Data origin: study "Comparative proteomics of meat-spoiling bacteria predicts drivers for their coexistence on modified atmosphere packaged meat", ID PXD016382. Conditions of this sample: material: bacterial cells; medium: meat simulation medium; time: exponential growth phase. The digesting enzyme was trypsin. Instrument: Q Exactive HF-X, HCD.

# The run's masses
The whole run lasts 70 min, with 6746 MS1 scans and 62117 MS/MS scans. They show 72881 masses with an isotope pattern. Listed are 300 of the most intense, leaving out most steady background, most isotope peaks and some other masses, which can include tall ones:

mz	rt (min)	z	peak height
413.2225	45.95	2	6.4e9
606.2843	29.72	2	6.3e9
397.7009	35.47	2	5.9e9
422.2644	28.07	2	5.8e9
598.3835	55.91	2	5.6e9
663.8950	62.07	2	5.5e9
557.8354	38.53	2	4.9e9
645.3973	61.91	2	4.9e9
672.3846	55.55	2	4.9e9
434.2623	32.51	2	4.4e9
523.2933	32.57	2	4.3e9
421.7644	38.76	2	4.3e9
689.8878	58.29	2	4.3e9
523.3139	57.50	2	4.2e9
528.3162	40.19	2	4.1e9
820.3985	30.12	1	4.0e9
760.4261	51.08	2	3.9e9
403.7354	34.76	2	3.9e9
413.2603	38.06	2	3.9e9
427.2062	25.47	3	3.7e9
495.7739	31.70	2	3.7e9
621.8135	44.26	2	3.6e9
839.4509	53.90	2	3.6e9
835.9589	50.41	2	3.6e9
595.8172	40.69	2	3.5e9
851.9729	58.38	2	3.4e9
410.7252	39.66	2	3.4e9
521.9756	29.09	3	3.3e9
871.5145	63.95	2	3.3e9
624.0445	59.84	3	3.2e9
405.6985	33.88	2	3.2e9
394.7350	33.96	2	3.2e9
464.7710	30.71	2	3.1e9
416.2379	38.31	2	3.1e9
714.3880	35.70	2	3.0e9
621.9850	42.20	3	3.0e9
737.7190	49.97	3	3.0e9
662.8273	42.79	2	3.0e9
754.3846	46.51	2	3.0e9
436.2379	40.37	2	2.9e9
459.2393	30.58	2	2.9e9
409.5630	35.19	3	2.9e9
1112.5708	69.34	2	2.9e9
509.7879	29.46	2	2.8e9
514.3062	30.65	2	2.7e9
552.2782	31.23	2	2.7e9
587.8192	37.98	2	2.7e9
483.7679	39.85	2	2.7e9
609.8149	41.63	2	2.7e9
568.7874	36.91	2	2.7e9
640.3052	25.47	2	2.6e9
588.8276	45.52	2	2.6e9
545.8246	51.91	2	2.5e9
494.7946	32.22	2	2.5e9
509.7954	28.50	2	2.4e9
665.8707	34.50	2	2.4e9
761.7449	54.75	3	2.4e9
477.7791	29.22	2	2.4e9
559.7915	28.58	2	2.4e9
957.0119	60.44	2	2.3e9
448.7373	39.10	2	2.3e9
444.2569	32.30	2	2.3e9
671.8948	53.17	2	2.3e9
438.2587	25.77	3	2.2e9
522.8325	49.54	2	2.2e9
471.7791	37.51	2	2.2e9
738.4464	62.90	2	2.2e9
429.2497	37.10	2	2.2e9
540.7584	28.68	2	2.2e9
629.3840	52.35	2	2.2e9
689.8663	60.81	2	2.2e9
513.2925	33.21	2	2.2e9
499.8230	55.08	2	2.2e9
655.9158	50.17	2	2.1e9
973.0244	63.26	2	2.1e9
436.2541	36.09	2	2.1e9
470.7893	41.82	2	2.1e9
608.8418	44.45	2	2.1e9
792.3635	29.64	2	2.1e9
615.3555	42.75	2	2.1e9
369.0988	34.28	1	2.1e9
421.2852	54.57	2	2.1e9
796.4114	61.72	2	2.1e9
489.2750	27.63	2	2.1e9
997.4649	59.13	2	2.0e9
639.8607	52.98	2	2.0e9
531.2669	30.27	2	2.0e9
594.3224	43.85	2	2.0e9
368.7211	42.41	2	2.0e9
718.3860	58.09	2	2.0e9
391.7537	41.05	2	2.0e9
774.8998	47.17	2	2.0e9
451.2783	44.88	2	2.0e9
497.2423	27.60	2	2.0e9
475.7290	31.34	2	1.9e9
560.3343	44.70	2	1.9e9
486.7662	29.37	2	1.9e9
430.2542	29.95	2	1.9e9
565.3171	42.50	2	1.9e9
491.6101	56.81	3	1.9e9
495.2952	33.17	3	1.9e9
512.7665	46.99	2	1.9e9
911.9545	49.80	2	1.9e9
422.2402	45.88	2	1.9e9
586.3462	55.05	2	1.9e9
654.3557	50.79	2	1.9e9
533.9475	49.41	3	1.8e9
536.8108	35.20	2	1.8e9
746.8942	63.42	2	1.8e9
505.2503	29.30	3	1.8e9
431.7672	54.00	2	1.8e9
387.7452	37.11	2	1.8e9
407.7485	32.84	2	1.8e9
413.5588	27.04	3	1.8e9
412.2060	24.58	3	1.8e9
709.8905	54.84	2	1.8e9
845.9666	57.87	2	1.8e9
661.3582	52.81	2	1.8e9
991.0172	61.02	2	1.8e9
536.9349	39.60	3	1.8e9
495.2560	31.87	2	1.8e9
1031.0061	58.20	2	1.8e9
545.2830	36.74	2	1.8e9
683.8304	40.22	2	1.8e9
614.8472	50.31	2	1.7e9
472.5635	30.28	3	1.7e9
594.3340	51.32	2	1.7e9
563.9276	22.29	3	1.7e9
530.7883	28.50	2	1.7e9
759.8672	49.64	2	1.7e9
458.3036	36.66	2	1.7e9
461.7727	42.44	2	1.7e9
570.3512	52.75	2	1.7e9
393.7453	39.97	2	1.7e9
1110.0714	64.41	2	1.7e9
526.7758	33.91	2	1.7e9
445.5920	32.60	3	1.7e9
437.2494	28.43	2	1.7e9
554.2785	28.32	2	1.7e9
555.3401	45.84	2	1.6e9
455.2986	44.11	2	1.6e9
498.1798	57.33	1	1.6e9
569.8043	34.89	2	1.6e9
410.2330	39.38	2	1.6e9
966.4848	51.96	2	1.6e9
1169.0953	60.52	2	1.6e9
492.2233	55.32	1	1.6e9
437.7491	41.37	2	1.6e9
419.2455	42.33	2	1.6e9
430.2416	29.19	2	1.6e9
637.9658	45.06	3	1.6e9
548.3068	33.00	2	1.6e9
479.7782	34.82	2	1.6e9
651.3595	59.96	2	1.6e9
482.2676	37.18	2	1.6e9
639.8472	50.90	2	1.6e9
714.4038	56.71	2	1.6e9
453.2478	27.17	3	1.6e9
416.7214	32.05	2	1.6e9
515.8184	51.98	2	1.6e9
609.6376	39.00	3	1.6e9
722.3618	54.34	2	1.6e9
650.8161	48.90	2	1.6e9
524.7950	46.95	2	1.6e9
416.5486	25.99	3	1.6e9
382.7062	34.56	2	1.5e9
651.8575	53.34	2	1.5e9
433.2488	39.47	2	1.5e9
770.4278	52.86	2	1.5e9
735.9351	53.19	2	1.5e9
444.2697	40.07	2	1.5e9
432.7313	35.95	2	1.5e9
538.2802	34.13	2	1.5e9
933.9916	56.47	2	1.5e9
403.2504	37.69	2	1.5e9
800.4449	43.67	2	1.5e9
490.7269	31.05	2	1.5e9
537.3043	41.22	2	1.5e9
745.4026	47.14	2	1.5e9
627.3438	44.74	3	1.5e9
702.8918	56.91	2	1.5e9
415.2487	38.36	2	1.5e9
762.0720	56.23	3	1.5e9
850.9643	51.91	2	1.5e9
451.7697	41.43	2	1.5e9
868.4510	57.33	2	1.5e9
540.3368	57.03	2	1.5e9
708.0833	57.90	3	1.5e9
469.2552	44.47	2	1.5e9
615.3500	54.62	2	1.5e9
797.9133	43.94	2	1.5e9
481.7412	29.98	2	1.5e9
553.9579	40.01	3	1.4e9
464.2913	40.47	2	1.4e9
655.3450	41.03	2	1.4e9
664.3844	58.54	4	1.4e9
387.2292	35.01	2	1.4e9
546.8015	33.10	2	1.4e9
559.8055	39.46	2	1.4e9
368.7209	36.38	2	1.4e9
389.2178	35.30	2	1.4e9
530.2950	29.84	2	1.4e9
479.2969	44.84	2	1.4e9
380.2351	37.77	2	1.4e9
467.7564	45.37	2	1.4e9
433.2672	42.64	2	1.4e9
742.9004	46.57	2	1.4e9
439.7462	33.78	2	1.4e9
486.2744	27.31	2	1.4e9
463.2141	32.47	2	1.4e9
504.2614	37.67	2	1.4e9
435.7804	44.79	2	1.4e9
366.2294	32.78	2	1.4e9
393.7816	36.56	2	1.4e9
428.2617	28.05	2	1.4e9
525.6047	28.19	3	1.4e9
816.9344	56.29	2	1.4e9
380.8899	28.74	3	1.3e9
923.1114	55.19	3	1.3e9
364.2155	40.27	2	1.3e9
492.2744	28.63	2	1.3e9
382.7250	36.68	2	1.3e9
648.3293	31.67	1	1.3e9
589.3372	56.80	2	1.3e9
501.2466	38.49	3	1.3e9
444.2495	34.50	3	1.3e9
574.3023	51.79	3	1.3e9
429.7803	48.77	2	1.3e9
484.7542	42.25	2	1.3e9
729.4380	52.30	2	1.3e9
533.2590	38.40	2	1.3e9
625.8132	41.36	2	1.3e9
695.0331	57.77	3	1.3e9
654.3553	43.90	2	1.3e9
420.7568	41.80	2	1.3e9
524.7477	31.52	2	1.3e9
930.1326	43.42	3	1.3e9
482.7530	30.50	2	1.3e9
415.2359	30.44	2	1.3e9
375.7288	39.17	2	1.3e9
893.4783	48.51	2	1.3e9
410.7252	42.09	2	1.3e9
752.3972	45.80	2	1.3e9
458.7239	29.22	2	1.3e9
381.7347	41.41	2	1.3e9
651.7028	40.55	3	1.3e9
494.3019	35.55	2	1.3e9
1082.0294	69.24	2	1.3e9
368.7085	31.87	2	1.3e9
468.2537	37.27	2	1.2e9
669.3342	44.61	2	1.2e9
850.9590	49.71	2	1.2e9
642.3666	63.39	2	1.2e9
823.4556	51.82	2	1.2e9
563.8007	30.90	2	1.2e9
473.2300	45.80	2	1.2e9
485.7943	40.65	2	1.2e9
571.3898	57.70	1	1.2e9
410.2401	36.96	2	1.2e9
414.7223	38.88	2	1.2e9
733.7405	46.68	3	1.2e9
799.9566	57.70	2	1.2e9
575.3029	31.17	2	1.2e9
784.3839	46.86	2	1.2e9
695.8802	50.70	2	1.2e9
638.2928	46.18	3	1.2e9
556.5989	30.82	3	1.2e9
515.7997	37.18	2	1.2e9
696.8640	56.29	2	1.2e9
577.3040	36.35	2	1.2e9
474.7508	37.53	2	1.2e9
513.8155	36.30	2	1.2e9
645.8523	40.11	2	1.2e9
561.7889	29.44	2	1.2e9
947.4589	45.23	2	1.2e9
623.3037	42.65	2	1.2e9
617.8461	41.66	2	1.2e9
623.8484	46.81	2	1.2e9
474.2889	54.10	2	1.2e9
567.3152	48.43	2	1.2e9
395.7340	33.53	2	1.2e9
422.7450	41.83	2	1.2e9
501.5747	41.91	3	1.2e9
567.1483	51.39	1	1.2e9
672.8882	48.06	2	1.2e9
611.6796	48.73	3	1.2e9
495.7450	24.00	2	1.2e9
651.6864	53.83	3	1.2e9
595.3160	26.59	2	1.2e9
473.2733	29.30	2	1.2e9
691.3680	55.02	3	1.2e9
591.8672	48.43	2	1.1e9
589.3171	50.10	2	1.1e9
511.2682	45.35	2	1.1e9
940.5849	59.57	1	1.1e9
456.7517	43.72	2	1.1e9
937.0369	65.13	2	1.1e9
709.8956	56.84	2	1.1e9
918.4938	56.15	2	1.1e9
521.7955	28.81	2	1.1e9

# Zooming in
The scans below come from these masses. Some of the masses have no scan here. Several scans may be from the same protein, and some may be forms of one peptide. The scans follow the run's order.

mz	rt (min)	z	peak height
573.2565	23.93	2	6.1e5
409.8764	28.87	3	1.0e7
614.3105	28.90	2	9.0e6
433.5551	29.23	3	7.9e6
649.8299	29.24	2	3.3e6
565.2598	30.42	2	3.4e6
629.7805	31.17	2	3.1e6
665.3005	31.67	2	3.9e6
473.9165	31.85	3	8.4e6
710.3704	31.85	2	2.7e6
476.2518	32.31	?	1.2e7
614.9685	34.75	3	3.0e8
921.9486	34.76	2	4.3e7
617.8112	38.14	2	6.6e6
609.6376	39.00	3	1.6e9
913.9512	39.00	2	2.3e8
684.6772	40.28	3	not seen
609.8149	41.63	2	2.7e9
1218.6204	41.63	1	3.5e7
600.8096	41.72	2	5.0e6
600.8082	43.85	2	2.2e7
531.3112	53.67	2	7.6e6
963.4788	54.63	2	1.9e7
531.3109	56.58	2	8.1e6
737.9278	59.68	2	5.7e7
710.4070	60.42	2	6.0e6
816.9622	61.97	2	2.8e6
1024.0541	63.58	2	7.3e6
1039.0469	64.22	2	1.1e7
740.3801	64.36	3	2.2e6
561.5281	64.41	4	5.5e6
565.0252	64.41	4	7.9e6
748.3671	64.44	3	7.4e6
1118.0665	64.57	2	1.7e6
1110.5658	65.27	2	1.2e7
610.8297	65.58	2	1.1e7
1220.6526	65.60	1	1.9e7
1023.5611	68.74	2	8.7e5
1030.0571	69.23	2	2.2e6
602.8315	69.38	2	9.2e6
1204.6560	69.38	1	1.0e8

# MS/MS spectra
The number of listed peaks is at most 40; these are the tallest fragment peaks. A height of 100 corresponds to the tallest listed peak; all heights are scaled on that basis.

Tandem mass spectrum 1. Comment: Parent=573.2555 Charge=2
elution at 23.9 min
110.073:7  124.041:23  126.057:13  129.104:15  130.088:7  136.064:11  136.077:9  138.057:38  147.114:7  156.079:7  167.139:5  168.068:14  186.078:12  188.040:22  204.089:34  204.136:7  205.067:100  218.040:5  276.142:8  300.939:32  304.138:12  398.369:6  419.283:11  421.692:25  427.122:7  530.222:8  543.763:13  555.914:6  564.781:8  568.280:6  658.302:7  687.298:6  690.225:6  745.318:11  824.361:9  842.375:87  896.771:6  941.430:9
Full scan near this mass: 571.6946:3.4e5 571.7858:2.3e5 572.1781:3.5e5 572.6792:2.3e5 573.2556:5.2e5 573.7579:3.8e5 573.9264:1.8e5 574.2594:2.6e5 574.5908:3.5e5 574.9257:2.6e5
Matched peaks: 205.067: b2, 842.375: y9, 421.692: y9(2+), 304.138: b3, 745.318: y8, 941.430: y10, 824.361: y9-H2O, 276.142: a3, 530.222: y5, 156.079: y1, 110.073: Imm-H
Rank 1: GM(ox)VPSGASTGEH (0.85)
From: Enolase (eno, A0A2R7ZY60)

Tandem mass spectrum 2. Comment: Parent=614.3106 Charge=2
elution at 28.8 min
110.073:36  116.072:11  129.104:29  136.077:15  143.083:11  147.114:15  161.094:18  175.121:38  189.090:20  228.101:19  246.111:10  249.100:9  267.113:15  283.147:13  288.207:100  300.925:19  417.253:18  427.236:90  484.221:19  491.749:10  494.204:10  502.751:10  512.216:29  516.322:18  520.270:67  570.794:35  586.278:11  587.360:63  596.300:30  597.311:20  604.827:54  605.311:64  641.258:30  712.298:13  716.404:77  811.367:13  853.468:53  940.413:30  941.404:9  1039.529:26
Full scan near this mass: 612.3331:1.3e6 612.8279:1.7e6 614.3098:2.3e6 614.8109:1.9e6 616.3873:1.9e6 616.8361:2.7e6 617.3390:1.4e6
Matched peaks: 288.207: y2, 427.236: y7(2+), 716.404: y6, 520.270: y9(2+), 605.311: p-H2O(2+), 587.360: y5, 853.468: y7, 175.121: y1, 110.073: Imm-H, 570.794: y10(2+), 940.413: b9, 641.258: b6, 512.216: b5, 1039.529: y9, 189.090: b2, 228.101: b3-H2O, 484.221: a5, 516.322: y4, 161.094: a2, 417.253: y3, 267.113: internal-EH, 712.298: b7, 811.367: b8, 494.204: b5-H2O, 246.111: b3, 249.100: internal-EH-H2O
Rank 1: STGEHEAVELR (0.99)
From: Enolase (eno, A0A2R7ZY60)

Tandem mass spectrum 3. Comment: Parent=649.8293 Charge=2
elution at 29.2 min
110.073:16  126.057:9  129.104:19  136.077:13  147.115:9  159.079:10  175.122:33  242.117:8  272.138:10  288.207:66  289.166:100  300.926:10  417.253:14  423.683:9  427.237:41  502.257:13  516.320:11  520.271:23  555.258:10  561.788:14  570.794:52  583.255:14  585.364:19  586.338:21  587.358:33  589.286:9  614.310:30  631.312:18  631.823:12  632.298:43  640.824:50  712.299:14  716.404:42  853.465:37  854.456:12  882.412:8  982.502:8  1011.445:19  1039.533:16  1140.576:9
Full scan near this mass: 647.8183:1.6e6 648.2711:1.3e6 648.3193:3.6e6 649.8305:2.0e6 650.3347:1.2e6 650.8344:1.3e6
Relative to scan 2, this peptide measures about 71.04 Da heavier. Recurring here: that scan's y4, y5, y6, y7, y7(2+), y9, y9(2+) and y10(2+). Shifted by that mass: that scan's b5 to 583.255 (b6 here), b6 to 712.299 (b7 here), b8 to 882.412 (b9 here), b9 to 1011.445 (b10 here).
Matched peaks: 288.207: y2, 570.794: y10(2+), 640.824: p-H2O(2+), 716.404: y6, 427.237: y7(2+), 853.465: y7, 175.122: y1, 587.358: y5, 614.310: y11(2+), 520.271: y9(2+), 1011.445: b10, 1039.533: y9, 110.073: Imm-H, 583.255: b6, 417.253: y3, 561.788: y10-H2O(2+), 712.299: b7, 516.320: y4, 159.079: b2, 555.258: a6, 1140.576: y10, 242.117: b3-H2O, 882.412: b9, 982.502: y8
Rank 1: ASTGEHEAVELR (0.99)
From: Enolase (eno, A0A2R7ZY60)

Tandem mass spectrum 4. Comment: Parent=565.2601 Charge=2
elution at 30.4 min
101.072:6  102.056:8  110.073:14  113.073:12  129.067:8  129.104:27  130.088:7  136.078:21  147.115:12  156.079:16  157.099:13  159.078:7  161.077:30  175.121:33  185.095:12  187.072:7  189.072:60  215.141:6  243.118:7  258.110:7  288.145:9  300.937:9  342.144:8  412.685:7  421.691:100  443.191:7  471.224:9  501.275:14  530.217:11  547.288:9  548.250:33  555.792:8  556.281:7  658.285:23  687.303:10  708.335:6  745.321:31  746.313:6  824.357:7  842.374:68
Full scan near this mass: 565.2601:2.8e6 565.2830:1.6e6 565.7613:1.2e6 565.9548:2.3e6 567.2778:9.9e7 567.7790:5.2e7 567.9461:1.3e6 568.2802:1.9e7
Relative to scan 1, this peptide measures about 15.99 Da lighter. Shared peaks include that scan's y1, y5, y8, y9 and y9(2+). Moved by the same mass: that scan's b2 to 189.072, b3 to 288.145.
Matched peaks: 421.691: y9(2+), 842.374: y9, 189.072: b2, 745.321: y8, 161.077: a2, 658.285: y7, 156.079: y1, 110.073: Imm-H, 157.099: internal-PS-CO, 185.095: internal-PS, 530.217: y5, 288.145: b3, 471.224: y10(2+), 102.056: Imm-E, 342.144: y3, 129.067: internal-GA, 187.072: internal-GE, 159.078: internal-AS, 443.191: y4, 412.685: y9-H2O(2+), 824.357: y9-H2O, 101.072: internal-GA-CO
Rank 1: GMVPSGASTGEH (0.99)
From: Enolase (eno, A0A2R7ZY60)

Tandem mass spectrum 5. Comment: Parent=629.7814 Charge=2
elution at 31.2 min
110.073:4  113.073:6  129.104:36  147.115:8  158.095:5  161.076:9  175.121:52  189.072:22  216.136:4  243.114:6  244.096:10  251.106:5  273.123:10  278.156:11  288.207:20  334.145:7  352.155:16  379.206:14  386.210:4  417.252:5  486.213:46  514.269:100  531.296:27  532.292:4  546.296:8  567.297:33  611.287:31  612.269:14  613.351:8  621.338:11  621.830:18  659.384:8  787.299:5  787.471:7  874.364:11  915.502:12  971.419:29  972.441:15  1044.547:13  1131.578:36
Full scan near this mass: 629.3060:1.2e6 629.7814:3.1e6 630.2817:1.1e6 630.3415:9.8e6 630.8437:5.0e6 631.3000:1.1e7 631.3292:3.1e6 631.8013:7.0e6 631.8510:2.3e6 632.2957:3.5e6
Matched peaks: 486.213: y10(2+), 971.419: y10, 189.072: b2, 874.364: y9, 161.076: a2, 110.073: Imm-H
Rank 1: GMVPSGASTGEHE (0.45)
From: Enolase (eno, A0A2R7ZY60), if the peptide is right

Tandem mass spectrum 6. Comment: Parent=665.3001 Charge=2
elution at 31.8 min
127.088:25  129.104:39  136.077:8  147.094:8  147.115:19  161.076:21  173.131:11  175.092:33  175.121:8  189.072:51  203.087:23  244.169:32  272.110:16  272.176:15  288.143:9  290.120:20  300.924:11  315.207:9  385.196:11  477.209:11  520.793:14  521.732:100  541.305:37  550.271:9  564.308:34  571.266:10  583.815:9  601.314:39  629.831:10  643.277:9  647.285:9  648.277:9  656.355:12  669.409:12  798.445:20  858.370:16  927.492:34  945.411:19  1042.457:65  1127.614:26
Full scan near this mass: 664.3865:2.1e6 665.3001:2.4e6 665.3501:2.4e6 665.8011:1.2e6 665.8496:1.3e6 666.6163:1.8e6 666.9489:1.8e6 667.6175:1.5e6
Compared with scan 4, the neutral mass is about 200.08 Da heavier. Recurring here: that scan's b2 and b3. Moved by the same mass, divided by the ion's charge: scan 4's y4 to 643.277 (y6 here), y7 to 858.370 (y9 here), y8 to 945.411 (y10 here), y9 to 1042.457 (y11 here), y9(2+) to 521.732 (y11(2+) here).
Matched peaks: 521.732: y11(2+), 1042.457: y11, 189.072: b2, 161.076: a2, 945.411: y10, 858.370: y9, 385.196: b4, 571.266: y12(2+), 288.143: b3, 643.277: y6
Rank 1: GMVPSGASTGEHEA (0.90)
From: Enolase (eno, A0A2R7ZY60)

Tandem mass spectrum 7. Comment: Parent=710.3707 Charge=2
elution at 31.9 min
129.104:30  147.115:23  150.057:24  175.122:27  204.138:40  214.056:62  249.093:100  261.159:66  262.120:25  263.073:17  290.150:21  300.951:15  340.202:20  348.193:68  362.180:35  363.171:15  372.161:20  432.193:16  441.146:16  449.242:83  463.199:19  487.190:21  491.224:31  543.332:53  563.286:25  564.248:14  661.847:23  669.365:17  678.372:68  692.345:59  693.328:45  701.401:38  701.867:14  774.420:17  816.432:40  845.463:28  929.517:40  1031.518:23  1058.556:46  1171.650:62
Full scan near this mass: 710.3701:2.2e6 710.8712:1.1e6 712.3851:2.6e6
Matched peaks: 249.093: b2, 678.372: p-CH4SO(2+), 1171.650: y11, 543.332: y5, 1058.556: y10, 929.517: y9, 204.138: y2, 816.432: y8, 701.401: y7, 362.180: b3, 491.224: b4, 129.104: y1-H2O, 147.115: y1, 340.202: internal-PNK
Rank 1: TM(ox)IELDGTPNKGK (0.99)
From: Enolase (eno, A0A2R7ZY60)

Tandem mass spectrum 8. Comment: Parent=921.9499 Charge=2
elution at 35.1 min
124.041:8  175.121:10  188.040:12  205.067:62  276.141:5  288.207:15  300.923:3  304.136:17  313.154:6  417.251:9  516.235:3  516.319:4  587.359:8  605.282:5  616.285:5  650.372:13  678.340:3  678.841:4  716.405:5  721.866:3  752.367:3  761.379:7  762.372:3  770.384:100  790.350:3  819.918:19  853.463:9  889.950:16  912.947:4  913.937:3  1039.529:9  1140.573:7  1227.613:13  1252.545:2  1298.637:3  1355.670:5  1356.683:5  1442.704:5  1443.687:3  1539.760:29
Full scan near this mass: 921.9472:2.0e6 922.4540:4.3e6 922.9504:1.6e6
Compared with scan 1, the neutral mass is about 697.39 Da heavier. Recurring here: scan 1's b2 and b3. Shifted by that mass, divided by the ion's charge: scan 1's y1 to 853.463 (y7 here), y5 to 1227.613 (y11 here), y8 to 1442.704 (y14 here), y9 to 1539.760 (y15 here), y9(2+) to 770.384 (y15(2+) here).
Matched peaks: 770.384: y15(2+), 205.067: b2, 1539.760: y15, 819.918: y16(2+), 304.136: b3, 889.950: p-CH4SO(2+), 288.207: y2, 1227.613: y11, 175.121: y1, 853.463: y7, 417.251: y3, 1039.529: y9, 587.359: y5, 761.379: y15-H2O(2+), 1140.573: y10, 313.154: internal-PSGA, 716.405: y6, 1442.704: y14, 616.285: b7, 276.141: a3, 1356.683: y13 M+1, 1355.670: y13, 912.947: p-H2O(2+), 516.319: y4, 678.841: y13(2+) M+1, 678.340: y13(2+)
Rank 1: GM(ox)VPSGASTGEHEAVELR (0.99)
From: Enolase (eno, A0A2R7ZY60)

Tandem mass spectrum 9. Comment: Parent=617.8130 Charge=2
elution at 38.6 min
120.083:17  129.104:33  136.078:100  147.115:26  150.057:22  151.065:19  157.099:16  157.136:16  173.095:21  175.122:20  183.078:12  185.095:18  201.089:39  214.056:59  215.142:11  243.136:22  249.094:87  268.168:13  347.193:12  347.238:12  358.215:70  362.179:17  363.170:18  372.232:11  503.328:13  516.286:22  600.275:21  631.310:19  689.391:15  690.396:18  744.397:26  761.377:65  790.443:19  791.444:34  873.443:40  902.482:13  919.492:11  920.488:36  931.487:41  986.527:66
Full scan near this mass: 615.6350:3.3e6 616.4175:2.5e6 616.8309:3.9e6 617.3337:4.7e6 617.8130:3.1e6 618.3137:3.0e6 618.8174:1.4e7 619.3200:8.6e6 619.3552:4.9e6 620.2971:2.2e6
Relative to scan 7, the neutral mass is about 185.12 Da lighter. Recurring here: scan 7's b2, b3 and y1. Moved by the same mass: scan 7's y5 to 358.215 (y3 here), y7 to 516.286 (y5 here), y8 to 631.310 (y6 here), y9 to 744.397 (y7 here), y10 to 873.443 (y8 here).
Matched peaks: 249.094: b2, 358.215: y3, 986.527: y9, 873.443: y8, 129.104: y1-H2O, 147.115: y1, 744.397: y7, 516.286: y5, 631.310: y6, 185.095: b2-CH4SO, 362.179: b3
Rank 1: TM(ox)IELDGTPNK (0.99)
From: Enolase (eno, A0A2R7ZY60)
Probably co-isolated: EAIETADGVTVK, charge 2, m/z 616.83; its peaks: 201.089: b2, 503.328: y5, 689.391: y7, 790.443: y8, 919.492: y9

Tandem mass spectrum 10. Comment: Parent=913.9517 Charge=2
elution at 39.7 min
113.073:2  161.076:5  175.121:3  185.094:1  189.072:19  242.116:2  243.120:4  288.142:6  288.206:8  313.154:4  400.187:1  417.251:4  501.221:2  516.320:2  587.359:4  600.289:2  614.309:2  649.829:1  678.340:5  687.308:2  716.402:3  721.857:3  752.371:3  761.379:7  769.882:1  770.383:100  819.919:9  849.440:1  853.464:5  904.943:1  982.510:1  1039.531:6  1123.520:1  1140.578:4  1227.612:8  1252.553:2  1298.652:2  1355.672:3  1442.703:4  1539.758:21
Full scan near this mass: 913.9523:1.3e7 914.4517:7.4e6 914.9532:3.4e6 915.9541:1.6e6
Compared with scan 8, this peptide measures about 16.00 Da lighter. The peaks in common include that scan's y10, y11, y13, y13(2+), y14, y15, y15(2+) and y16(2+). Shifted by that mass: that scan's b2 to 189.072, b3 to 288.142, b7 to 600.289.
Matched peaks: 770.383: y15(2+), 1539.758: y15, 189.072: b2, 819.919: y16(2+), 1227.612: y11, 288.206: y2, 761.379: y15-H2O(2+), 288.142: b3, 1039.531: y9, 161.076: a2, 678.340: y13(2+), 853.464: y7, 313.154: internal-PSGA, 1140.578: y10, 417.251: y3, 587.359: y5, 1442.703: y14, 721.857: y14(2+), 175.121: y1, 1355.672: y13, 716.402: y6, 600.289: b7, 1298.652: y12, 516.320: y4, 242.116: internal-PSG, 614.309: y11(2+), 904.943: p-H2O(2+), 185.094: internal-PS, 400.187: internal-PSGAS, 982.510: y8, 649.829: y12(2+)
Rank 1: GMVPSGASTGEHEAVELR (0.99)
From: Enolase (eno, A0A2R7ZY60)

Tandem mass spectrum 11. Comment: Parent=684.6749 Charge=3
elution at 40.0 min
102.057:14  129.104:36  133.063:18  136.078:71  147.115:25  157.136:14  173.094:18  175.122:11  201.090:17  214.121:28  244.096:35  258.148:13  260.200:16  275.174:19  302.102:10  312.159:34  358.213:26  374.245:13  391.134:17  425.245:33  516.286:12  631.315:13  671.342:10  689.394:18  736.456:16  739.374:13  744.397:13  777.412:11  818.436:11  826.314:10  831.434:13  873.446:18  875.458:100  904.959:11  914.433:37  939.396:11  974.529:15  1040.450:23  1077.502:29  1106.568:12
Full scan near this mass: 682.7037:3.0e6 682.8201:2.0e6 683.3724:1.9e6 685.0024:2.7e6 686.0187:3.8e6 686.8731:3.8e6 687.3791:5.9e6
Against scan 9, the neutral mass is about 817.39 Da heavier. Recurring here: scan 9's y1, y3, y5, y6, y7 and y8.
Matched peaks: 129.104: y1-H2O, 244.096: b2, 358.213: y3, 147.115: y1, 873.446: y8, 391.134: b3, 102.057: Imm-E, 831.434: y15(2+), 744.397: y7, 739.374: y13(2+), 631.315: y6, 516.286: y5, 904.959: y16(2+)
Rank 1: DQM(ox)AIDKTM(ox)IELDGTPNK (0.90)
From: Enolase (eno, A0A2R7ZY60)
Probably co-isolated: AKEAEAAGADYVGESDLVQK, charge 3, m/z 684.34; its peaks: 275.174: y2, 374.245: y3, 671.342: b7, 689.394: y6, 818.436: y7, 875.458: y8, 914.433: b10, 974.529: y9, 1077.502: b11

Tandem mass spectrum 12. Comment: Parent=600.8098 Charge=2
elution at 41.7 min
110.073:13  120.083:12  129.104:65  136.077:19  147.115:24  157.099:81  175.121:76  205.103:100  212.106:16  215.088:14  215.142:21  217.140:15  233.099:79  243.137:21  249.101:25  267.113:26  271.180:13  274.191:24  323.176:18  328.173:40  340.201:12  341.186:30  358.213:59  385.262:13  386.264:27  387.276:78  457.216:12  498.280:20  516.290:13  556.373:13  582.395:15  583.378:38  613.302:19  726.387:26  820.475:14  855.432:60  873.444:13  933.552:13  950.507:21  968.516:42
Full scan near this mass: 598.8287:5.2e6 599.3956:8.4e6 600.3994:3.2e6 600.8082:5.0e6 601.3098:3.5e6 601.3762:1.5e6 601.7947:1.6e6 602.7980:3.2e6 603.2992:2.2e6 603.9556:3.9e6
Matched peaks: 205.103: a2, 233.099: b2, 129.104: y1-H2O, 855.432: y8, 358.213: y3, 968.516: y9, 328.173: b3-H2O, 341.186: y3-NH3, 726.387: y7, 147.115: y1, 950.507: y9-H2O, 243.137: internal-IE, 215.142: internal-IE-CO, 613.302: y6, 212.106: internal-PN, 215.088: b2-H2O, 340.201: y3-H2O, 457.216: b4-H2O
Rank 1: TMIELD(-h2o)GTPNK (0.50) / TMIELDGT(-h2o)PNK (0.35)
These differ only in where the modification sits.
From: Enolase (eno, A0A2R7ZY60)

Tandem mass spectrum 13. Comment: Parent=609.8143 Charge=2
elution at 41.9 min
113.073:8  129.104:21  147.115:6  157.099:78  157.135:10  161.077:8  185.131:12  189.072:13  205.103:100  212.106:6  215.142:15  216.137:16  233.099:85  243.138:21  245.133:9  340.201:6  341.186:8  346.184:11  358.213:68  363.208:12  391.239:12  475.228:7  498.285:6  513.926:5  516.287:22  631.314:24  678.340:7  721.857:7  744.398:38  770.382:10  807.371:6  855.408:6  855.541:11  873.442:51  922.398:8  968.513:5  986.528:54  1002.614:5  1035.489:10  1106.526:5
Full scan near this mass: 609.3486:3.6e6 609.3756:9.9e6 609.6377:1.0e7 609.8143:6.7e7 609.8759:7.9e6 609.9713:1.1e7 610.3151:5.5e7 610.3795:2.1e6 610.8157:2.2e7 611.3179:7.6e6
Compared with scan 9, this peptide measures about 16.00 Da lighter. Recurring here: that scan's y1, y3, y5, y6, y7, y8 and y9. Moved by the same mass: scan 9's b2 to 233.099, b3 to 346.184.
Matched peaks: 205.103: a2, 233.099: b2, 358.213: y3, 986.528: y9, 873.442: y8, 744.398: y7, 631.314: y6, 516.287: y5, 129.104: y1-H2O, 243.138: internal-IE, 215.142: internal-IE-CO, 346.184: b3, 245.133: internal-MI, 341.186: y3-NH3, 475.228: b4, 212.106: internal-PN, 147.115: y1, 340.201: y3-H2O, 968.513: y9-H2O
Rank 1: TMIELDGTPNK (0.99)
From: Enolase (eno, A0A2R7ZY60)

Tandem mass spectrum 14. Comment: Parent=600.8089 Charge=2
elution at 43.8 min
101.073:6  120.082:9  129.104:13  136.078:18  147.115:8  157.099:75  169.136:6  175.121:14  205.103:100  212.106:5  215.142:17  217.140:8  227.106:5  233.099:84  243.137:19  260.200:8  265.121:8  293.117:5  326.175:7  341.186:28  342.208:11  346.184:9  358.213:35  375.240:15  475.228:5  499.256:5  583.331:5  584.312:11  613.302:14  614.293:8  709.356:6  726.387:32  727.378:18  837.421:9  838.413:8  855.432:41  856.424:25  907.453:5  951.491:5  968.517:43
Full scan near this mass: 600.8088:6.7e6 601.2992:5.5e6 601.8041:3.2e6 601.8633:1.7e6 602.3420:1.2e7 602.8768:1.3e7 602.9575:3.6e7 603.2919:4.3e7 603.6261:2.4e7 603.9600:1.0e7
Relative to scan 13, this peptide measures about 18.01 Da lighter. The peaks in common include that scan's b2, b3, b4, y1 and y3. Moved by the same mass: scan 13's y6 to 613.302, y7 to 726.387, y8 to 855.432, y9 to 968.517.
Matched peaks: 205.103: a2, 233.099: b2, 968.517: y9, 855.432: y8, 358.213: y3, 726.387: y7, 341.186: y3-NH3, 243.137: internal-IE, 215.142: internal-IE-CO, 613.302: y6, 129.104: y1-H2O, 837.421: y8-H2O, 346.184: b3, 147.115: y1, 838.413: y8-NH3, 709.356: y7-NH3, 499.256: y5-NH3, 951.491: y9-NH3, 212.106: internal-PN, 475.228: b4
Rank 1: TMIELD(-h2o)GTPNK (0.55) / TMIELDGT(-h2o)PNK (0.35)
These differ only in where the modification sits.
From: Enolase (eno, A0A2R7ZY60)

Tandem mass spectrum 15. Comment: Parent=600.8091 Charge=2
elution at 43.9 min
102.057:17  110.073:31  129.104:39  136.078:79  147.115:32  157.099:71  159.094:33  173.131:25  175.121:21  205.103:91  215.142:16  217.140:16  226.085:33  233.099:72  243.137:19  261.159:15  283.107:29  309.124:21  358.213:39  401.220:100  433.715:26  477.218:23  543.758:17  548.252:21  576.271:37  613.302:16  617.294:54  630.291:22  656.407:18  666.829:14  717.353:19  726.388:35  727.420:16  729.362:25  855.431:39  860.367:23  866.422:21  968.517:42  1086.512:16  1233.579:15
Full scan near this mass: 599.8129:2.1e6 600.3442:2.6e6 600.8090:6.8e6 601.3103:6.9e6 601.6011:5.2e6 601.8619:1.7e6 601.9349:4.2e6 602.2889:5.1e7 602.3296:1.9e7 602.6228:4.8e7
Matched peaks: 205.103: a2, 233.099: b2, 968.517: y9, 855.431: y8, 358.213: y3, 129.104: y1-H2O, 726.388: y7, 147.115: y1, 102.057: Imm-E, 613.302: y6, 261.159: y2
Rank 1: TMIELD(-h2o)GTPNK (0.45) / TMIELDGT(-h2o)PNK (0.45)
These differ only in where the modification sits.
From: Enolase (eno, A0A2R7ZY60)

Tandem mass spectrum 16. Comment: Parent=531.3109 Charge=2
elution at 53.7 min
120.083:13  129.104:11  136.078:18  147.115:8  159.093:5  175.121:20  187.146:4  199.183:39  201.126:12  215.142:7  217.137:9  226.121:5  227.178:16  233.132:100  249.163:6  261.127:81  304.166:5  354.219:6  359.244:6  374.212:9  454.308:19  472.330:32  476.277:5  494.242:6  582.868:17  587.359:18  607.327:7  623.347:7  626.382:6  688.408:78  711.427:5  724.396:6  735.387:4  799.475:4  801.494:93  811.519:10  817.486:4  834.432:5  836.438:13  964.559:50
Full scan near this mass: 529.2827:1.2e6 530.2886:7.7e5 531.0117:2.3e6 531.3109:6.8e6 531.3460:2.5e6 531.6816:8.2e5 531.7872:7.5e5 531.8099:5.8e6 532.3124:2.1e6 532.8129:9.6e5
Matched peaks: 233.132: a2, 801.494: y7, 261.127: b2, 688.408: y6, 199.183: internal-IL-CO, 472.330: y4, 175.121: y1, 587.359: y5, 227.178: internal-IL, 120.083: Imm-F, 374.212: b3, 215.142: internal-IT, 359.244: y3, 187.146: internal-IT-CO
Rank 1: P(ox)FITDILAR (0.40)
From: Enolase (eno, A0A2R7ZY60), if the peptide is right

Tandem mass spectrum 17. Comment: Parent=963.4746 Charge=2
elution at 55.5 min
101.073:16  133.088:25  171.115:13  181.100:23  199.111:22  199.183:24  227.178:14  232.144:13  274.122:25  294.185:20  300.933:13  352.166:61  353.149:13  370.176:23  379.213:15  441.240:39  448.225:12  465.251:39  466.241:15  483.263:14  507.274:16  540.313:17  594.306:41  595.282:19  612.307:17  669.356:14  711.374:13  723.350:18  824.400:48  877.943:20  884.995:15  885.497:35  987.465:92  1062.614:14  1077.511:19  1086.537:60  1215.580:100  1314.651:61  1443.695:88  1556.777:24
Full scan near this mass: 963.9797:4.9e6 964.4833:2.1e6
Matched peaks: 1215.580: y11, 987.465: y9, 1443.695: y13, 352.166: b4-H2O, 1314.651: y12, 1086.537: y10, 824.400: y8, 594.306: y6, 441.240: internal-PTIE, 465.251: b5-H2O, 1556.777: y14, 181.100: internal-PT-H2O, 370.176: b4, 199.111: internal-PT, 877.943: y16(2+), 595.282: b6-NH3, 723.350: y7, 612.307: b6, 540.313: internal-PTIEV, 507.274: y5, 379.213: y3, 669.356: internal-PTIEVE, 483.263: b5, 353.149: b4-NH3, 171.115: internal-PT-CO, 711.374: b7, 232.144: y2
Rank 1: GNPTIEVEVYTESGAFGR (0.90)
From: Enolase (eno, A0A2R7ZY60)

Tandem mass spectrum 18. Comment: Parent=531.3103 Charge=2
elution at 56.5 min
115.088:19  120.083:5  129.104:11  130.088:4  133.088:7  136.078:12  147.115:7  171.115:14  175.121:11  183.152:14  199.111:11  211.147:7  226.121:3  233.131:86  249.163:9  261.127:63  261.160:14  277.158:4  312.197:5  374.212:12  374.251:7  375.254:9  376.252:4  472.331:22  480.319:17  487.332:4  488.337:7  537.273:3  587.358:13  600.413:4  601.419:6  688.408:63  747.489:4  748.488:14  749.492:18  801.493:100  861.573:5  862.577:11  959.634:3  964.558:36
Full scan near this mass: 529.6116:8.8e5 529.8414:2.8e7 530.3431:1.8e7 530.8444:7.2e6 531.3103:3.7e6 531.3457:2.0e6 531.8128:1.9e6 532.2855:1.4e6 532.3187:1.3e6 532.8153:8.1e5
Matched peaks: 801.493: y7, 233.131: a2, 261.127: b2, 688.408: y6, 472.331: y4, 587.358: y5, 374.212: b3, 175.121: y1, 120.083: Imm-F
Rank 1: P(ox)FITDILAR (0.40)
From: Enolase (eno, A0A2R7ZY60), if the peptide is right

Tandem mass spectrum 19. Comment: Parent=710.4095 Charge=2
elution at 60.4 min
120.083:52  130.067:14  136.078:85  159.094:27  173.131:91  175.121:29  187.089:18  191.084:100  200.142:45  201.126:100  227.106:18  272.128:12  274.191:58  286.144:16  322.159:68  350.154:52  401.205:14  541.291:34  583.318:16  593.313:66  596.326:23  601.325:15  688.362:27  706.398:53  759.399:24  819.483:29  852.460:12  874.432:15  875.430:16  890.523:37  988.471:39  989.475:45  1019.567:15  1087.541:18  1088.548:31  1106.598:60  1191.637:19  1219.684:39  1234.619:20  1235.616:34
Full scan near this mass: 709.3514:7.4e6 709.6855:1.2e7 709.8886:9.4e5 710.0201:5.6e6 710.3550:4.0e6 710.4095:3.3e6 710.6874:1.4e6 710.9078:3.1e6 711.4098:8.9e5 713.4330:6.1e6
Matched peaks: 201.126: b2, 173.131: a2, 593.313: y5, 1106.598: y10, 274.191: y2, 706.398: y6, 120.083: Imm-F, 1219.684: y11, 890.523: y8, 175.121: y1, 819.483: y7, 583.318: b6-H2O, 1019.567: y9, 601.325: b6, 401.205: internal-ISEA
Rank 1: TVISEAILGFDVR (0.99)
From: Enolase (eno, A0A2R7ZY60)

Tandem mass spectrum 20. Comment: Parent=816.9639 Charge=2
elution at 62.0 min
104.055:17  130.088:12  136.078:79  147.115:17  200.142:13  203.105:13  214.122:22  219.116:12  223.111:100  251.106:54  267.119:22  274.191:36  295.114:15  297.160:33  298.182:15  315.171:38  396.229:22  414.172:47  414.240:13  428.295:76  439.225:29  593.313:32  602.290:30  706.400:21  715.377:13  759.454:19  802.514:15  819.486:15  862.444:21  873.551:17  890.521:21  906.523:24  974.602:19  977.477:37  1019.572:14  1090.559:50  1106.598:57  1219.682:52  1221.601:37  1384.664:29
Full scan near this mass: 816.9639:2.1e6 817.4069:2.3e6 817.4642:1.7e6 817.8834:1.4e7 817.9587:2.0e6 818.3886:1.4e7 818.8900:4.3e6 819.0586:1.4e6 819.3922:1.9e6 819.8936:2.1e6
Against scan 19, this peptide measures about 213.11 Da heavier. Shared peaks include that scan's y2, y5, y6, y7, y8, y9, y10 and y11. Shifted by that mass: that scan's b2 to 414.240 (b4 here).
Matched peaks: 1106.598: y10, 1219.682: y11, 315.171: b3, 274.191: y2, 297.160: b3-H2O, 593.313: y5, 396.229: b4-H2O, 214.122: b2, 706.400: y6, 890.521: y8, 819.486: y7, 1019.572: y9, 414.240: b4
Rank 1: VNTVISEAILGFDVR (0.99)
From: Enolase (eno, A0A2R7ZY60)

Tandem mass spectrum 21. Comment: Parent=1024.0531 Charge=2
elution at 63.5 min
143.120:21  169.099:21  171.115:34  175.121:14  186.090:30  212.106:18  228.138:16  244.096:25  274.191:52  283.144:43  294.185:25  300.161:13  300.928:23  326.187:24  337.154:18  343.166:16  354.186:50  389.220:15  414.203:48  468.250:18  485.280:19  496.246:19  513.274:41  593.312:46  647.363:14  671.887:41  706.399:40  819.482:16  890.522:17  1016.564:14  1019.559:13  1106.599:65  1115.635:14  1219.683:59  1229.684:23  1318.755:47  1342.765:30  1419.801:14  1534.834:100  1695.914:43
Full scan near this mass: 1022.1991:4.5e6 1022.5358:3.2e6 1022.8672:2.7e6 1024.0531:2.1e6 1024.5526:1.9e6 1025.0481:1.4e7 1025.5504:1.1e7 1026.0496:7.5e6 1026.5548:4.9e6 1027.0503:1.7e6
Against scan 20, the neutral mass is about 414.18 Da heavier. The peaks in common include scan 20's y2, y5, y6, y7, y8, y9, y10 and y11.
Matched peaks: 1534.834: y14, 1106.599: y10, 1219.683: y11, 274.191: y2, 414.203: b4, 1318.755: y12, 593.312: y5, 513.274: b5, 706.399: y6, 171.115: b2, 244.096: internal-EN, 143.120: a2, 496.246: b5-NH3, 485.280: a5, 890.522: y8, 343.166: internal-VEN, 819.482: y7, 389.220: y3, 1419.801: y13, 175.121: y1, 300.161: b3, 1019.559: y9
Rank 1: AVENVN(deam)TVISEAILGFDVR (0.99)
From: Enolase (eno, A0A2R7ZY60)

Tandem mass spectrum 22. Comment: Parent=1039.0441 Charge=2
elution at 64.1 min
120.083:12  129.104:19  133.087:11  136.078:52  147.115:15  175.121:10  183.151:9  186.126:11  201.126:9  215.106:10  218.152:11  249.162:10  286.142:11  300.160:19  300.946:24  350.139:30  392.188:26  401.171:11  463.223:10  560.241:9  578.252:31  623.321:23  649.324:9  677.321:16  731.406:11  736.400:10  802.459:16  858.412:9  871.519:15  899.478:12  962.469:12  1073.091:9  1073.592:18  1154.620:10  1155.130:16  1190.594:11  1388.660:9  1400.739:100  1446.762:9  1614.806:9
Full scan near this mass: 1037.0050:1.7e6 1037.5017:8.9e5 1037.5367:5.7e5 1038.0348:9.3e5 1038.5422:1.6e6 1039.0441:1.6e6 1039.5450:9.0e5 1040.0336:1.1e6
Matched peaks: 1400.739: y12, 136.078: Imm-Y, 578.252: b5, 350.139: b3, 392.188: internal-DYL, 623.321: y6, 129.104: y1-H2O, 677.321: b6, 147.115: y1, 120.083: Imm-F, 899.478: y8, 1190.594: y10, 215.106: internal-DV, 736.400: y7, 463.223: b4, 560.241: b5-H2O, 649.324: a6
Rank 1: ADYLDVPLYQYLGGFNTK (0.90)
From: Enolase (eno, A0A2R7ZY60)

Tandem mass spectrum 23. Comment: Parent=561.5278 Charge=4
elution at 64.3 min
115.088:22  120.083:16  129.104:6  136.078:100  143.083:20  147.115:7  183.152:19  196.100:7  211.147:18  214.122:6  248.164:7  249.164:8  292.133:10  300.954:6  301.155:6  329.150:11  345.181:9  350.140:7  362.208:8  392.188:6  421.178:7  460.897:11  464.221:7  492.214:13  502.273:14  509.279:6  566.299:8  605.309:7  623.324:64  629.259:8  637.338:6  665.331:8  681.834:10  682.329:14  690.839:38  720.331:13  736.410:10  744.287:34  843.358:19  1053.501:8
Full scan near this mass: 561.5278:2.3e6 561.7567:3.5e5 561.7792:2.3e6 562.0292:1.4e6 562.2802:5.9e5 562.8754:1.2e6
Against scan 22, the neutral mass is about 166.01 Da heavier. The peaks in common include scan 22's y1, y6 and y7.
Matched peaks: 136.078: Imm-Y, 623.324: y6, 744.287: b7, 115.088: a2, 143.083: b2, 843.358: b8, 183.152: internal-PL-CO, 211.147: internal-PL, 120.083: Imm-F, 502.273: internal-PLYQ, 492.214: b5, 329.150: b4, 292.133: internal-YQ, 736.410: y7, 345.181: y3-NH3, 566.299: y5, 1053.501: b10, 362.208: y3, 464.221: a5, 248.164: y2, 350.140: internal-ADY, 605.309: y6-H2O, 421.178: internal-AADY, 147.115: y1, 301.155: a4, 129.104: y1-H2O, 509.279: y4, 392.188: internal-DYL, 214.122: b3
Rank 1: AAADYLDVPLYQYLGGFNTK plus an aluminium ion in place of three protons (+23.958 Da), site not determined (0.90)
From: Enolase (eno, A0A2R7ZY60)

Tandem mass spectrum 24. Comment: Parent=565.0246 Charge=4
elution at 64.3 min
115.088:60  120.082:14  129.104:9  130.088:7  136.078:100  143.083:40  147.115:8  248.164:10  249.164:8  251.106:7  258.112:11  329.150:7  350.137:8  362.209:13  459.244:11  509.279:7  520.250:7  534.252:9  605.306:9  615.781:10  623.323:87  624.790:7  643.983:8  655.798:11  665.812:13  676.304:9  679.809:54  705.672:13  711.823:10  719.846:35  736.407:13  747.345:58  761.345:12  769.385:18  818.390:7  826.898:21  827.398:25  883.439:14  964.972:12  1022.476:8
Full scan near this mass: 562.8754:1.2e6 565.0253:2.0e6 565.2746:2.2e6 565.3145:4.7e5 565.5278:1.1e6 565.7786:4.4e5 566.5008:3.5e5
Matched peaks: no ion series assigned
Rank 1: not identified

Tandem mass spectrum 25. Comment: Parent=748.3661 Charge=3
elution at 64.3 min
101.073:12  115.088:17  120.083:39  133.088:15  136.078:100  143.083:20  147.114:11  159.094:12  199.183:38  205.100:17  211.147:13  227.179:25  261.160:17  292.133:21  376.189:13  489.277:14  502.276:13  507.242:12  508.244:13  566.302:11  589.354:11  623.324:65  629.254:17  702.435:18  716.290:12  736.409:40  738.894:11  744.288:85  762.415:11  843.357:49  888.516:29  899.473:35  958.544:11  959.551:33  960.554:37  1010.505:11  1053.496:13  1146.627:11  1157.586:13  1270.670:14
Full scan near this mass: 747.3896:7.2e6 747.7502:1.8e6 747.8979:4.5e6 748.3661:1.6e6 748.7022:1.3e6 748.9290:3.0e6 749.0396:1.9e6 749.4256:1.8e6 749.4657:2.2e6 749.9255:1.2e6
The same neutral mass as scan 23, at another charge and at about the same time. A modification may sit on another residue here, which would move the fragments between the two sites. Shared peaks include scan 23's b2, b7, b8, b10, y1, y5, y6 and y7.
Matched peaks: 136.078: Imm-Y, 744.288: b7, 623.324: y6, 843.357: b8, 736.409: y7, 120.083: Imm-F, 899.473: y8, 292.133: internal-YQ, 143.083: b2, 205.100: internal-GF, 629.254: b6, 115.088: a2, 502.276: internal-PLYQ, 1053.496: b10, 211.147: internal-PL, 716.290: a7, 101.073: Imm-Q, 566.302: y5, 1010.505: y9-NH3, 147.114: y1
Rank 1: AAADYLDVPLYQYLGGFNTK with an aluminium ion in place of three protons (+23.958 Da); the site is not settled (0.90)
From: Enolase (eno, A0A2R7ZY60)

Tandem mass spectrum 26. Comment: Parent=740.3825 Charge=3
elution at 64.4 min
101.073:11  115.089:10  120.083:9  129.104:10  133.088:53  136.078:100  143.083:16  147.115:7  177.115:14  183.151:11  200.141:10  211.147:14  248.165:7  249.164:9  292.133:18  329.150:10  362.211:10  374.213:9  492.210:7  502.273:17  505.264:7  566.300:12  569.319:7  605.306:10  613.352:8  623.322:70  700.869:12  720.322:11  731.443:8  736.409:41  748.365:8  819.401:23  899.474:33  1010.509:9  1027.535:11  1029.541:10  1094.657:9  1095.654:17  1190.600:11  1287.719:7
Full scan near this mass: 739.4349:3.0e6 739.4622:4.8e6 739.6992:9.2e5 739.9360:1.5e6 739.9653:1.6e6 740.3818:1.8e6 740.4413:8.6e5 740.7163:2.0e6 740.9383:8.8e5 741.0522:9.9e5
Against scan 25, the neutral mass is about 23.95 Da lighter. Recurring here: scan 25's b2, y1, y5, y6, y7 and y8. Shifted by that mass: scan 25's b7 to 720.322, b8 to 819.401, b10 to 1029.541.
Matched peaks: 136.078: Imm-Y, 623.322: y6, 736.409: y7, 899.474: y8, 819.401: b8, 292.133: internal-YQ, 502.273: internal-PLYQ, 143.083: b2, 211.147: internal-PL, 566.300: y5, 700.869: y12(2+), 1190.600: y10, 183.151: internal-PL-CO, 101.073: Imm-Q, 1027.535: y9, 720.322: b7, 115.089: a2, 605.306: y6-H2O, 329.150: b4, 129.104: y1-H2O, 1029.541: b10, 362.211: y3, 1010.509: y9-NH3, 374.213: internal-PLY, 120.083: Imm-F, 492.210: b5, 505.264: y9-H2O(2+), 248.165: y2, 147.115: y1
Rank 1: AAADYLDVPLYQYLGGFNTK (0.99)
From: Enolase (eno, A0A2R7ZY60)

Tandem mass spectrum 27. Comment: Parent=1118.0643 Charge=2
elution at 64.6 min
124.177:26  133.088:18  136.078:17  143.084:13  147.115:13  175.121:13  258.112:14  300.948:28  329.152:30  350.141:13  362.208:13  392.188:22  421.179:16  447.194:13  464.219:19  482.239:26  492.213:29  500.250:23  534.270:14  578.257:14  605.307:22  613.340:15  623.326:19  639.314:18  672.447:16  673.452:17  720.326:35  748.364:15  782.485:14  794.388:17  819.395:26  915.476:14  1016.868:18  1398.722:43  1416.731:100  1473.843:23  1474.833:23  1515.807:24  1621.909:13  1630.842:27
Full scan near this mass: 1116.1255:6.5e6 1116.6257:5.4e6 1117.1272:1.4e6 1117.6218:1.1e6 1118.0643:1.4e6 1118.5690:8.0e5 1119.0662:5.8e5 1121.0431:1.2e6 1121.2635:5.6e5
Matched peaks: no ion series assigned
Rank 1: not identified

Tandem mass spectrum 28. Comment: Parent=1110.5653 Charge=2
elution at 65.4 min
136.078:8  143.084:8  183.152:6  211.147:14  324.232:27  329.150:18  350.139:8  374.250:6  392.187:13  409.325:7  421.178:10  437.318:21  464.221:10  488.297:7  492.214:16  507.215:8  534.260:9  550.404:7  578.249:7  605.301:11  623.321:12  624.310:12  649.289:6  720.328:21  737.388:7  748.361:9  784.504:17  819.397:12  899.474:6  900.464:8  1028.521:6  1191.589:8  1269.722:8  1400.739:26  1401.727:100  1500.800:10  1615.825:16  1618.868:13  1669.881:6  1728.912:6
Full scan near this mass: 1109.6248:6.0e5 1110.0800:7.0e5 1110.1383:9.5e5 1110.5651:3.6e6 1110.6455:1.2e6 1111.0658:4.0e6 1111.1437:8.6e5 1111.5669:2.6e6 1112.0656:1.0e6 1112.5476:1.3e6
Relative to scan 26, this peptide measures about 0.99 Da heavier. The peaks in common include that scan's b2, b4, b5, b7 and b8. Shifted by that mass: scan 26's y6 to 624.310, y7 to 737.388, y8 to 900.464, y9 to 1028.521, y10 to 1191.589.
Matched peaks: 1401.727: y12, 720.328: b7, 329.150: b4, 1615.825: y14, 492.214: b5, 211.147: internal-PL, 392.187: internal-DYL, 624.310: y6, 819.397: b8, 605.301: b6, 464.221: a5, 1500.800: y13, 421.178: internal-AADY, 350.139: internal-ADY, 900.464: y8, 1191.589: y10, 143.084: b2, 136.078: Imm-Y, 507.215: internal-DYLD, 737.388: y7, 1728.912: y15, 1028.521: y9, 183.152: internal-PL-CO
Rank 1: AAADYLDVPLYQYLGGFN(deam)TK (0.95)
From: Enolase (eno, A0A2R7ZY60)

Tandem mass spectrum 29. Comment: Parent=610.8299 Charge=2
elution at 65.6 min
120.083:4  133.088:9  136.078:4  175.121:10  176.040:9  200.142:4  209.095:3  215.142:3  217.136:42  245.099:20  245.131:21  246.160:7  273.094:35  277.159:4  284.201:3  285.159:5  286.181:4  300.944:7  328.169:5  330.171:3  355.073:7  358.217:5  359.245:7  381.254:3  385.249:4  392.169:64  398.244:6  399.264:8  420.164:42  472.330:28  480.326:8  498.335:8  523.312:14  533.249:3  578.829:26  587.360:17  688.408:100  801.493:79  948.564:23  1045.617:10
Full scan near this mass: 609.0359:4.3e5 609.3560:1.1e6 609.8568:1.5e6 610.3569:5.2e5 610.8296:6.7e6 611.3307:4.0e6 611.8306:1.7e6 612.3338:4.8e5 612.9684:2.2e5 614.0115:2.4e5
Matched peaks: 688.408: y6, 801.493: y7, 392.169: a3, 217.136: internal-PF-CO, 420.164: b3, 273.094: b2, 472.330: y4, 578.829: p-CH4SO(2+), 948.564: y8, 245.131: internal-PF, 245.099: a2, 587.360: y5, 523.312: y9(2+), 1045.617: y9, 175.121: y1, 176.040: b1, 246.160: y2, 359.245: y3, 358.217: internal-PFI, 120.083: Imm-F, 330.171: internal-ITD, 533.249: b4, 215.142: internal-IT, 209.095: b2-CH4SO
Rank 1: (fo)-M(ox)PFITDILAR (0.90)
From: Enolase (eno, A0A2R7ZY60)

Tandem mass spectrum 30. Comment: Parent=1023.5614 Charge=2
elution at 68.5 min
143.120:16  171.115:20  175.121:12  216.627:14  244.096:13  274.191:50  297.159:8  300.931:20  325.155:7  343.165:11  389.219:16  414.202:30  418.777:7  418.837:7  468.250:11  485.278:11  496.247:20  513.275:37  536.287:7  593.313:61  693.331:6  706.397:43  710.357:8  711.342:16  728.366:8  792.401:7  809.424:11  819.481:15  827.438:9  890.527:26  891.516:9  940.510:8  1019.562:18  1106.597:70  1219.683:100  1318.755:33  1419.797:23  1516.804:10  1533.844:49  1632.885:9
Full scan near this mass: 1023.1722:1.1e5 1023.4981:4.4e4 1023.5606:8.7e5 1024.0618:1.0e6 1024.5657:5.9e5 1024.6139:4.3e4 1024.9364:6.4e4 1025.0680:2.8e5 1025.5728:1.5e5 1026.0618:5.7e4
Against scan 21, the neutral mass is about 0.98 Da lighter. The peaks in common include that scan's y6, y7, y8, y9, y10, y11, y12 and y13. Shifted by that mass: that scan's y14 to 1533.844.
Matched peaks: 1219.683: y11, 1106.597: y10, 593.313: y5, 274.191: y2, 1533.844: y14, 706.397: y6, 513.275: b5, 1318.755: y12, 414.202: b4, 890.527: y8, 1419.797: y13, 496.247: b5-NH3, 171.115: b2, 1019.562: y9, 711.342: b7-NH3, 143.120: a2, 389.219: y3, 819.481: y7, 244.096: internal-EN, 175.121: y1, 343.165: internal-VEN, 485.278: a5, 809.424: b8-H2O, 1516.804: y14-NH3, 827.438: b8, 728.366: b7, 940.510: b9, 710.357: b7-H2O, 536.287: y4, 325.155: internal-VEN-H2O
Rank 1: AVENVNTVISEAILGFDVR (0.99)
From: Enolase (eno, A0A2R7ZY60)

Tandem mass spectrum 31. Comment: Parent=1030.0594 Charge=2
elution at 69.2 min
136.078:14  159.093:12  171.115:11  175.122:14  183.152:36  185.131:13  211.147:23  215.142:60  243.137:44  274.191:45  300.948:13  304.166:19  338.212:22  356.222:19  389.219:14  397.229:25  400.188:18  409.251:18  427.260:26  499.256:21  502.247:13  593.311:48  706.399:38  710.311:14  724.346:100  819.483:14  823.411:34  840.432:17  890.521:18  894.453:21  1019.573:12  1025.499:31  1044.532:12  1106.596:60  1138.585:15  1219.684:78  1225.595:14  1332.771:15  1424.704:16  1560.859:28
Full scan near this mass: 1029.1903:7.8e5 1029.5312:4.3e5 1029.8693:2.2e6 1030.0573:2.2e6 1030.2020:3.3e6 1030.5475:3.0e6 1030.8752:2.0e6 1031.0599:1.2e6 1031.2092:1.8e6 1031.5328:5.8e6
Matched peaks: 1219.684: y11, 1106.596: y10, 593.311: y5, 274.191: y2, 706.399: y6, 823.411: b8-NH3, 1560.859: y14, 427.260: internal-EAIL, 499.256: b5, 400.188: b4, 890.521: y8, 840.432: b8, 1332.771: y12, 389.219: y3, 819.483: y7, 175.122: y1, 185.131: internal-AI, 1019.573: y9, 171.115: b2
Rank 1: AVDNVNNIISEAILGFDVR (0.99)
From: a variant or close relative of Enolase (eno, A0A2R7ZY60)

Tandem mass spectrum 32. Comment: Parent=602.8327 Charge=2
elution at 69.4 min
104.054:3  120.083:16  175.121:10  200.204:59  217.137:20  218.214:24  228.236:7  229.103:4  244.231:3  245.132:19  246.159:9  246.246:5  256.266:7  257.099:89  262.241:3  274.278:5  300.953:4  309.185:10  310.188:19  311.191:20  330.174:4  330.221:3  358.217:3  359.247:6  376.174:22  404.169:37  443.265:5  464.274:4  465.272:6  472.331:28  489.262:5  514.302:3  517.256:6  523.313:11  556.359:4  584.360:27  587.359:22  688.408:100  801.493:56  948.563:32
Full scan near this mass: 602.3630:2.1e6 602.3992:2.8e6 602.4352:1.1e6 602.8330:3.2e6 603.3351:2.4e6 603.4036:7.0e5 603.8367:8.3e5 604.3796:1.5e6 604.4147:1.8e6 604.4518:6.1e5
Compared with scan 29, this peptide measures about 15.99 Da lighter. The peaks in common include scan 29's y2, y3, y4, y5, y6, y7, y8 and y9(2+). Shifted by that mass: that scan's b2 to 257.099, b3 to 404.169, b4 to 517.256.
Matched peaks: 688.408: y6, 257.099: b2, 801.493: y7, 404.169: b3, 948.563: y8, 472.331: y4, 376.174: a3, 587.359: y5, 217.137: internal-PF-CO, 245.132: internal-PF, 120.083: Imm-F, 523.313: y9(2+), 175.121: y1, 246.159: y2, 359.247: y3, 517.256: b4, 489.262: a4, 229.103: a2, 358.217: internal-PFI, 104.054: Imm-M, 514.302: y9-H2O(2+)
Rank 1: (fo)-MPFITDILAR (0.90)
From: Enolase (eno, A0A2R7ZY60)

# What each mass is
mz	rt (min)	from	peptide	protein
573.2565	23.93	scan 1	GM(ox)VPSGASTGEH	eno
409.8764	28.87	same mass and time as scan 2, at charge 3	STGEHEAVELR	eno
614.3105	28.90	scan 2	STGEHEAVELR	eno
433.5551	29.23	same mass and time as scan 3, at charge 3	ASTGEHEAVELR	eno
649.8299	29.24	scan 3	ASTGEHEAVELR	eno
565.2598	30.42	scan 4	GMVPSGASTGEH	eno
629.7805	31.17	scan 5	GMVPSGASTGEHE (only a guess)	eno, if the peptide is right
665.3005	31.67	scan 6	GMVPSGASTGEHEA	eno
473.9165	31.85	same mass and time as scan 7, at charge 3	TM(ox)IELDGTPNKGK	eno
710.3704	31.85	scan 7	TM(ox)IELDGTPNKGK	eno
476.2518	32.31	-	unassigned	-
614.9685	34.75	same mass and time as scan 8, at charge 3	GM(ox)VPSGASTGEHEAVELR	eno
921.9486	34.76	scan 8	GM(ox)VPSGASTGEHEAVELR	eno
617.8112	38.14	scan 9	TM(ox)IELDGTPNK	eno
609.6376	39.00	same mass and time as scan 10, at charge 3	GMVPSGASTGEHEAVELR	eno
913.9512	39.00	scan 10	GMVPSGASTGEHEAVELR	eno
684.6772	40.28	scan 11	DQM(ox)AIDKTM(ox)IELDGTPNK	eno
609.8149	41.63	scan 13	TMIELDGTPNK	eno
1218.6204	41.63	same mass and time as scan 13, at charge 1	TMIELDGTPNK	eno
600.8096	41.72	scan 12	TMIELD(-h2o)GTPNK (site uncertain)	eno
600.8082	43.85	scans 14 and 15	TMIELD(-h2o)GTPNK (site uncertain)	eno
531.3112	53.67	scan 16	P(ox)FITDILAR (only a guess)	eno, if the peptide is right
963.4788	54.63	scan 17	GNPTIEVEVYTESGAFGR	eno
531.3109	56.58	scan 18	P(ox)FITDILAR (only a guess)	eno, if the peptide is right
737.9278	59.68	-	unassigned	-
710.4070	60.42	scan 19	TVISEAILGFDVR	eno
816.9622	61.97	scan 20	VNTVISEAILGFDVR	eno
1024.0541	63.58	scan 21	AVENVN(deam)TVISEAILGFDVR	eno
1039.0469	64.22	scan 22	ADYLDVPLYQYLGGFNTK	eno
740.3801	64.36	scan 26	AAADYLDVPLYQYLGGFNTK	eno
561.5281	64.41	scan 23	AAADYLDVPLYQYLGGFNTK with an aluminium ion in place of three protons (+23.958 Da); the site is not settled	eno
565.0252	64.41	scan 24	unassigned	-
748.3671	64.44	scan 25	AAADYLDVPLYQYLGGFNTK, carrying an aluminium ion in place of three protons (+23.958 Da) at an undetermined site	eno
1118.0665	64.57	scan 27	unassigned	-
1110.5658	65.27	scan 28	AAADYLDVPLYQYLGGFN(deam)TK	eno
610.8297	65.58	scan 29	(fo)-M(ox)PFITDILAR	eno
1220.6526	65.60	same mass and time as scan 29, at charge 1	(fo)-M(ox)PFITDILAR	eno
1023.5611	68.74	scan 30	AVENVNTVISEAILGFDVR	eno
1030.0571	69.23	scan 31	AVDNVNNIISEAILGFDVR	a variant or close relative of eno
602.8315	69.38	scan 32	(fo)-MPFITDILAR	eno
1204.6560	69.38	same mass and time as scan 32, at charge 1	(fo)-MPFITDILAR	eno

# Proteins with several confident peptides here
- Scans 1, 2, 3, 4, 6, 7, 8, 9, 10, 11, 12, 13, 14, 15, 17, 19, 20, 21, 22, 23, 25, 26, 28, 29, 30, 31 and 32: 16 peptides of Enolase (eno, A0A2R7ZY60) or of its close relatives. Scans 5, 16 and 18 may belong here too.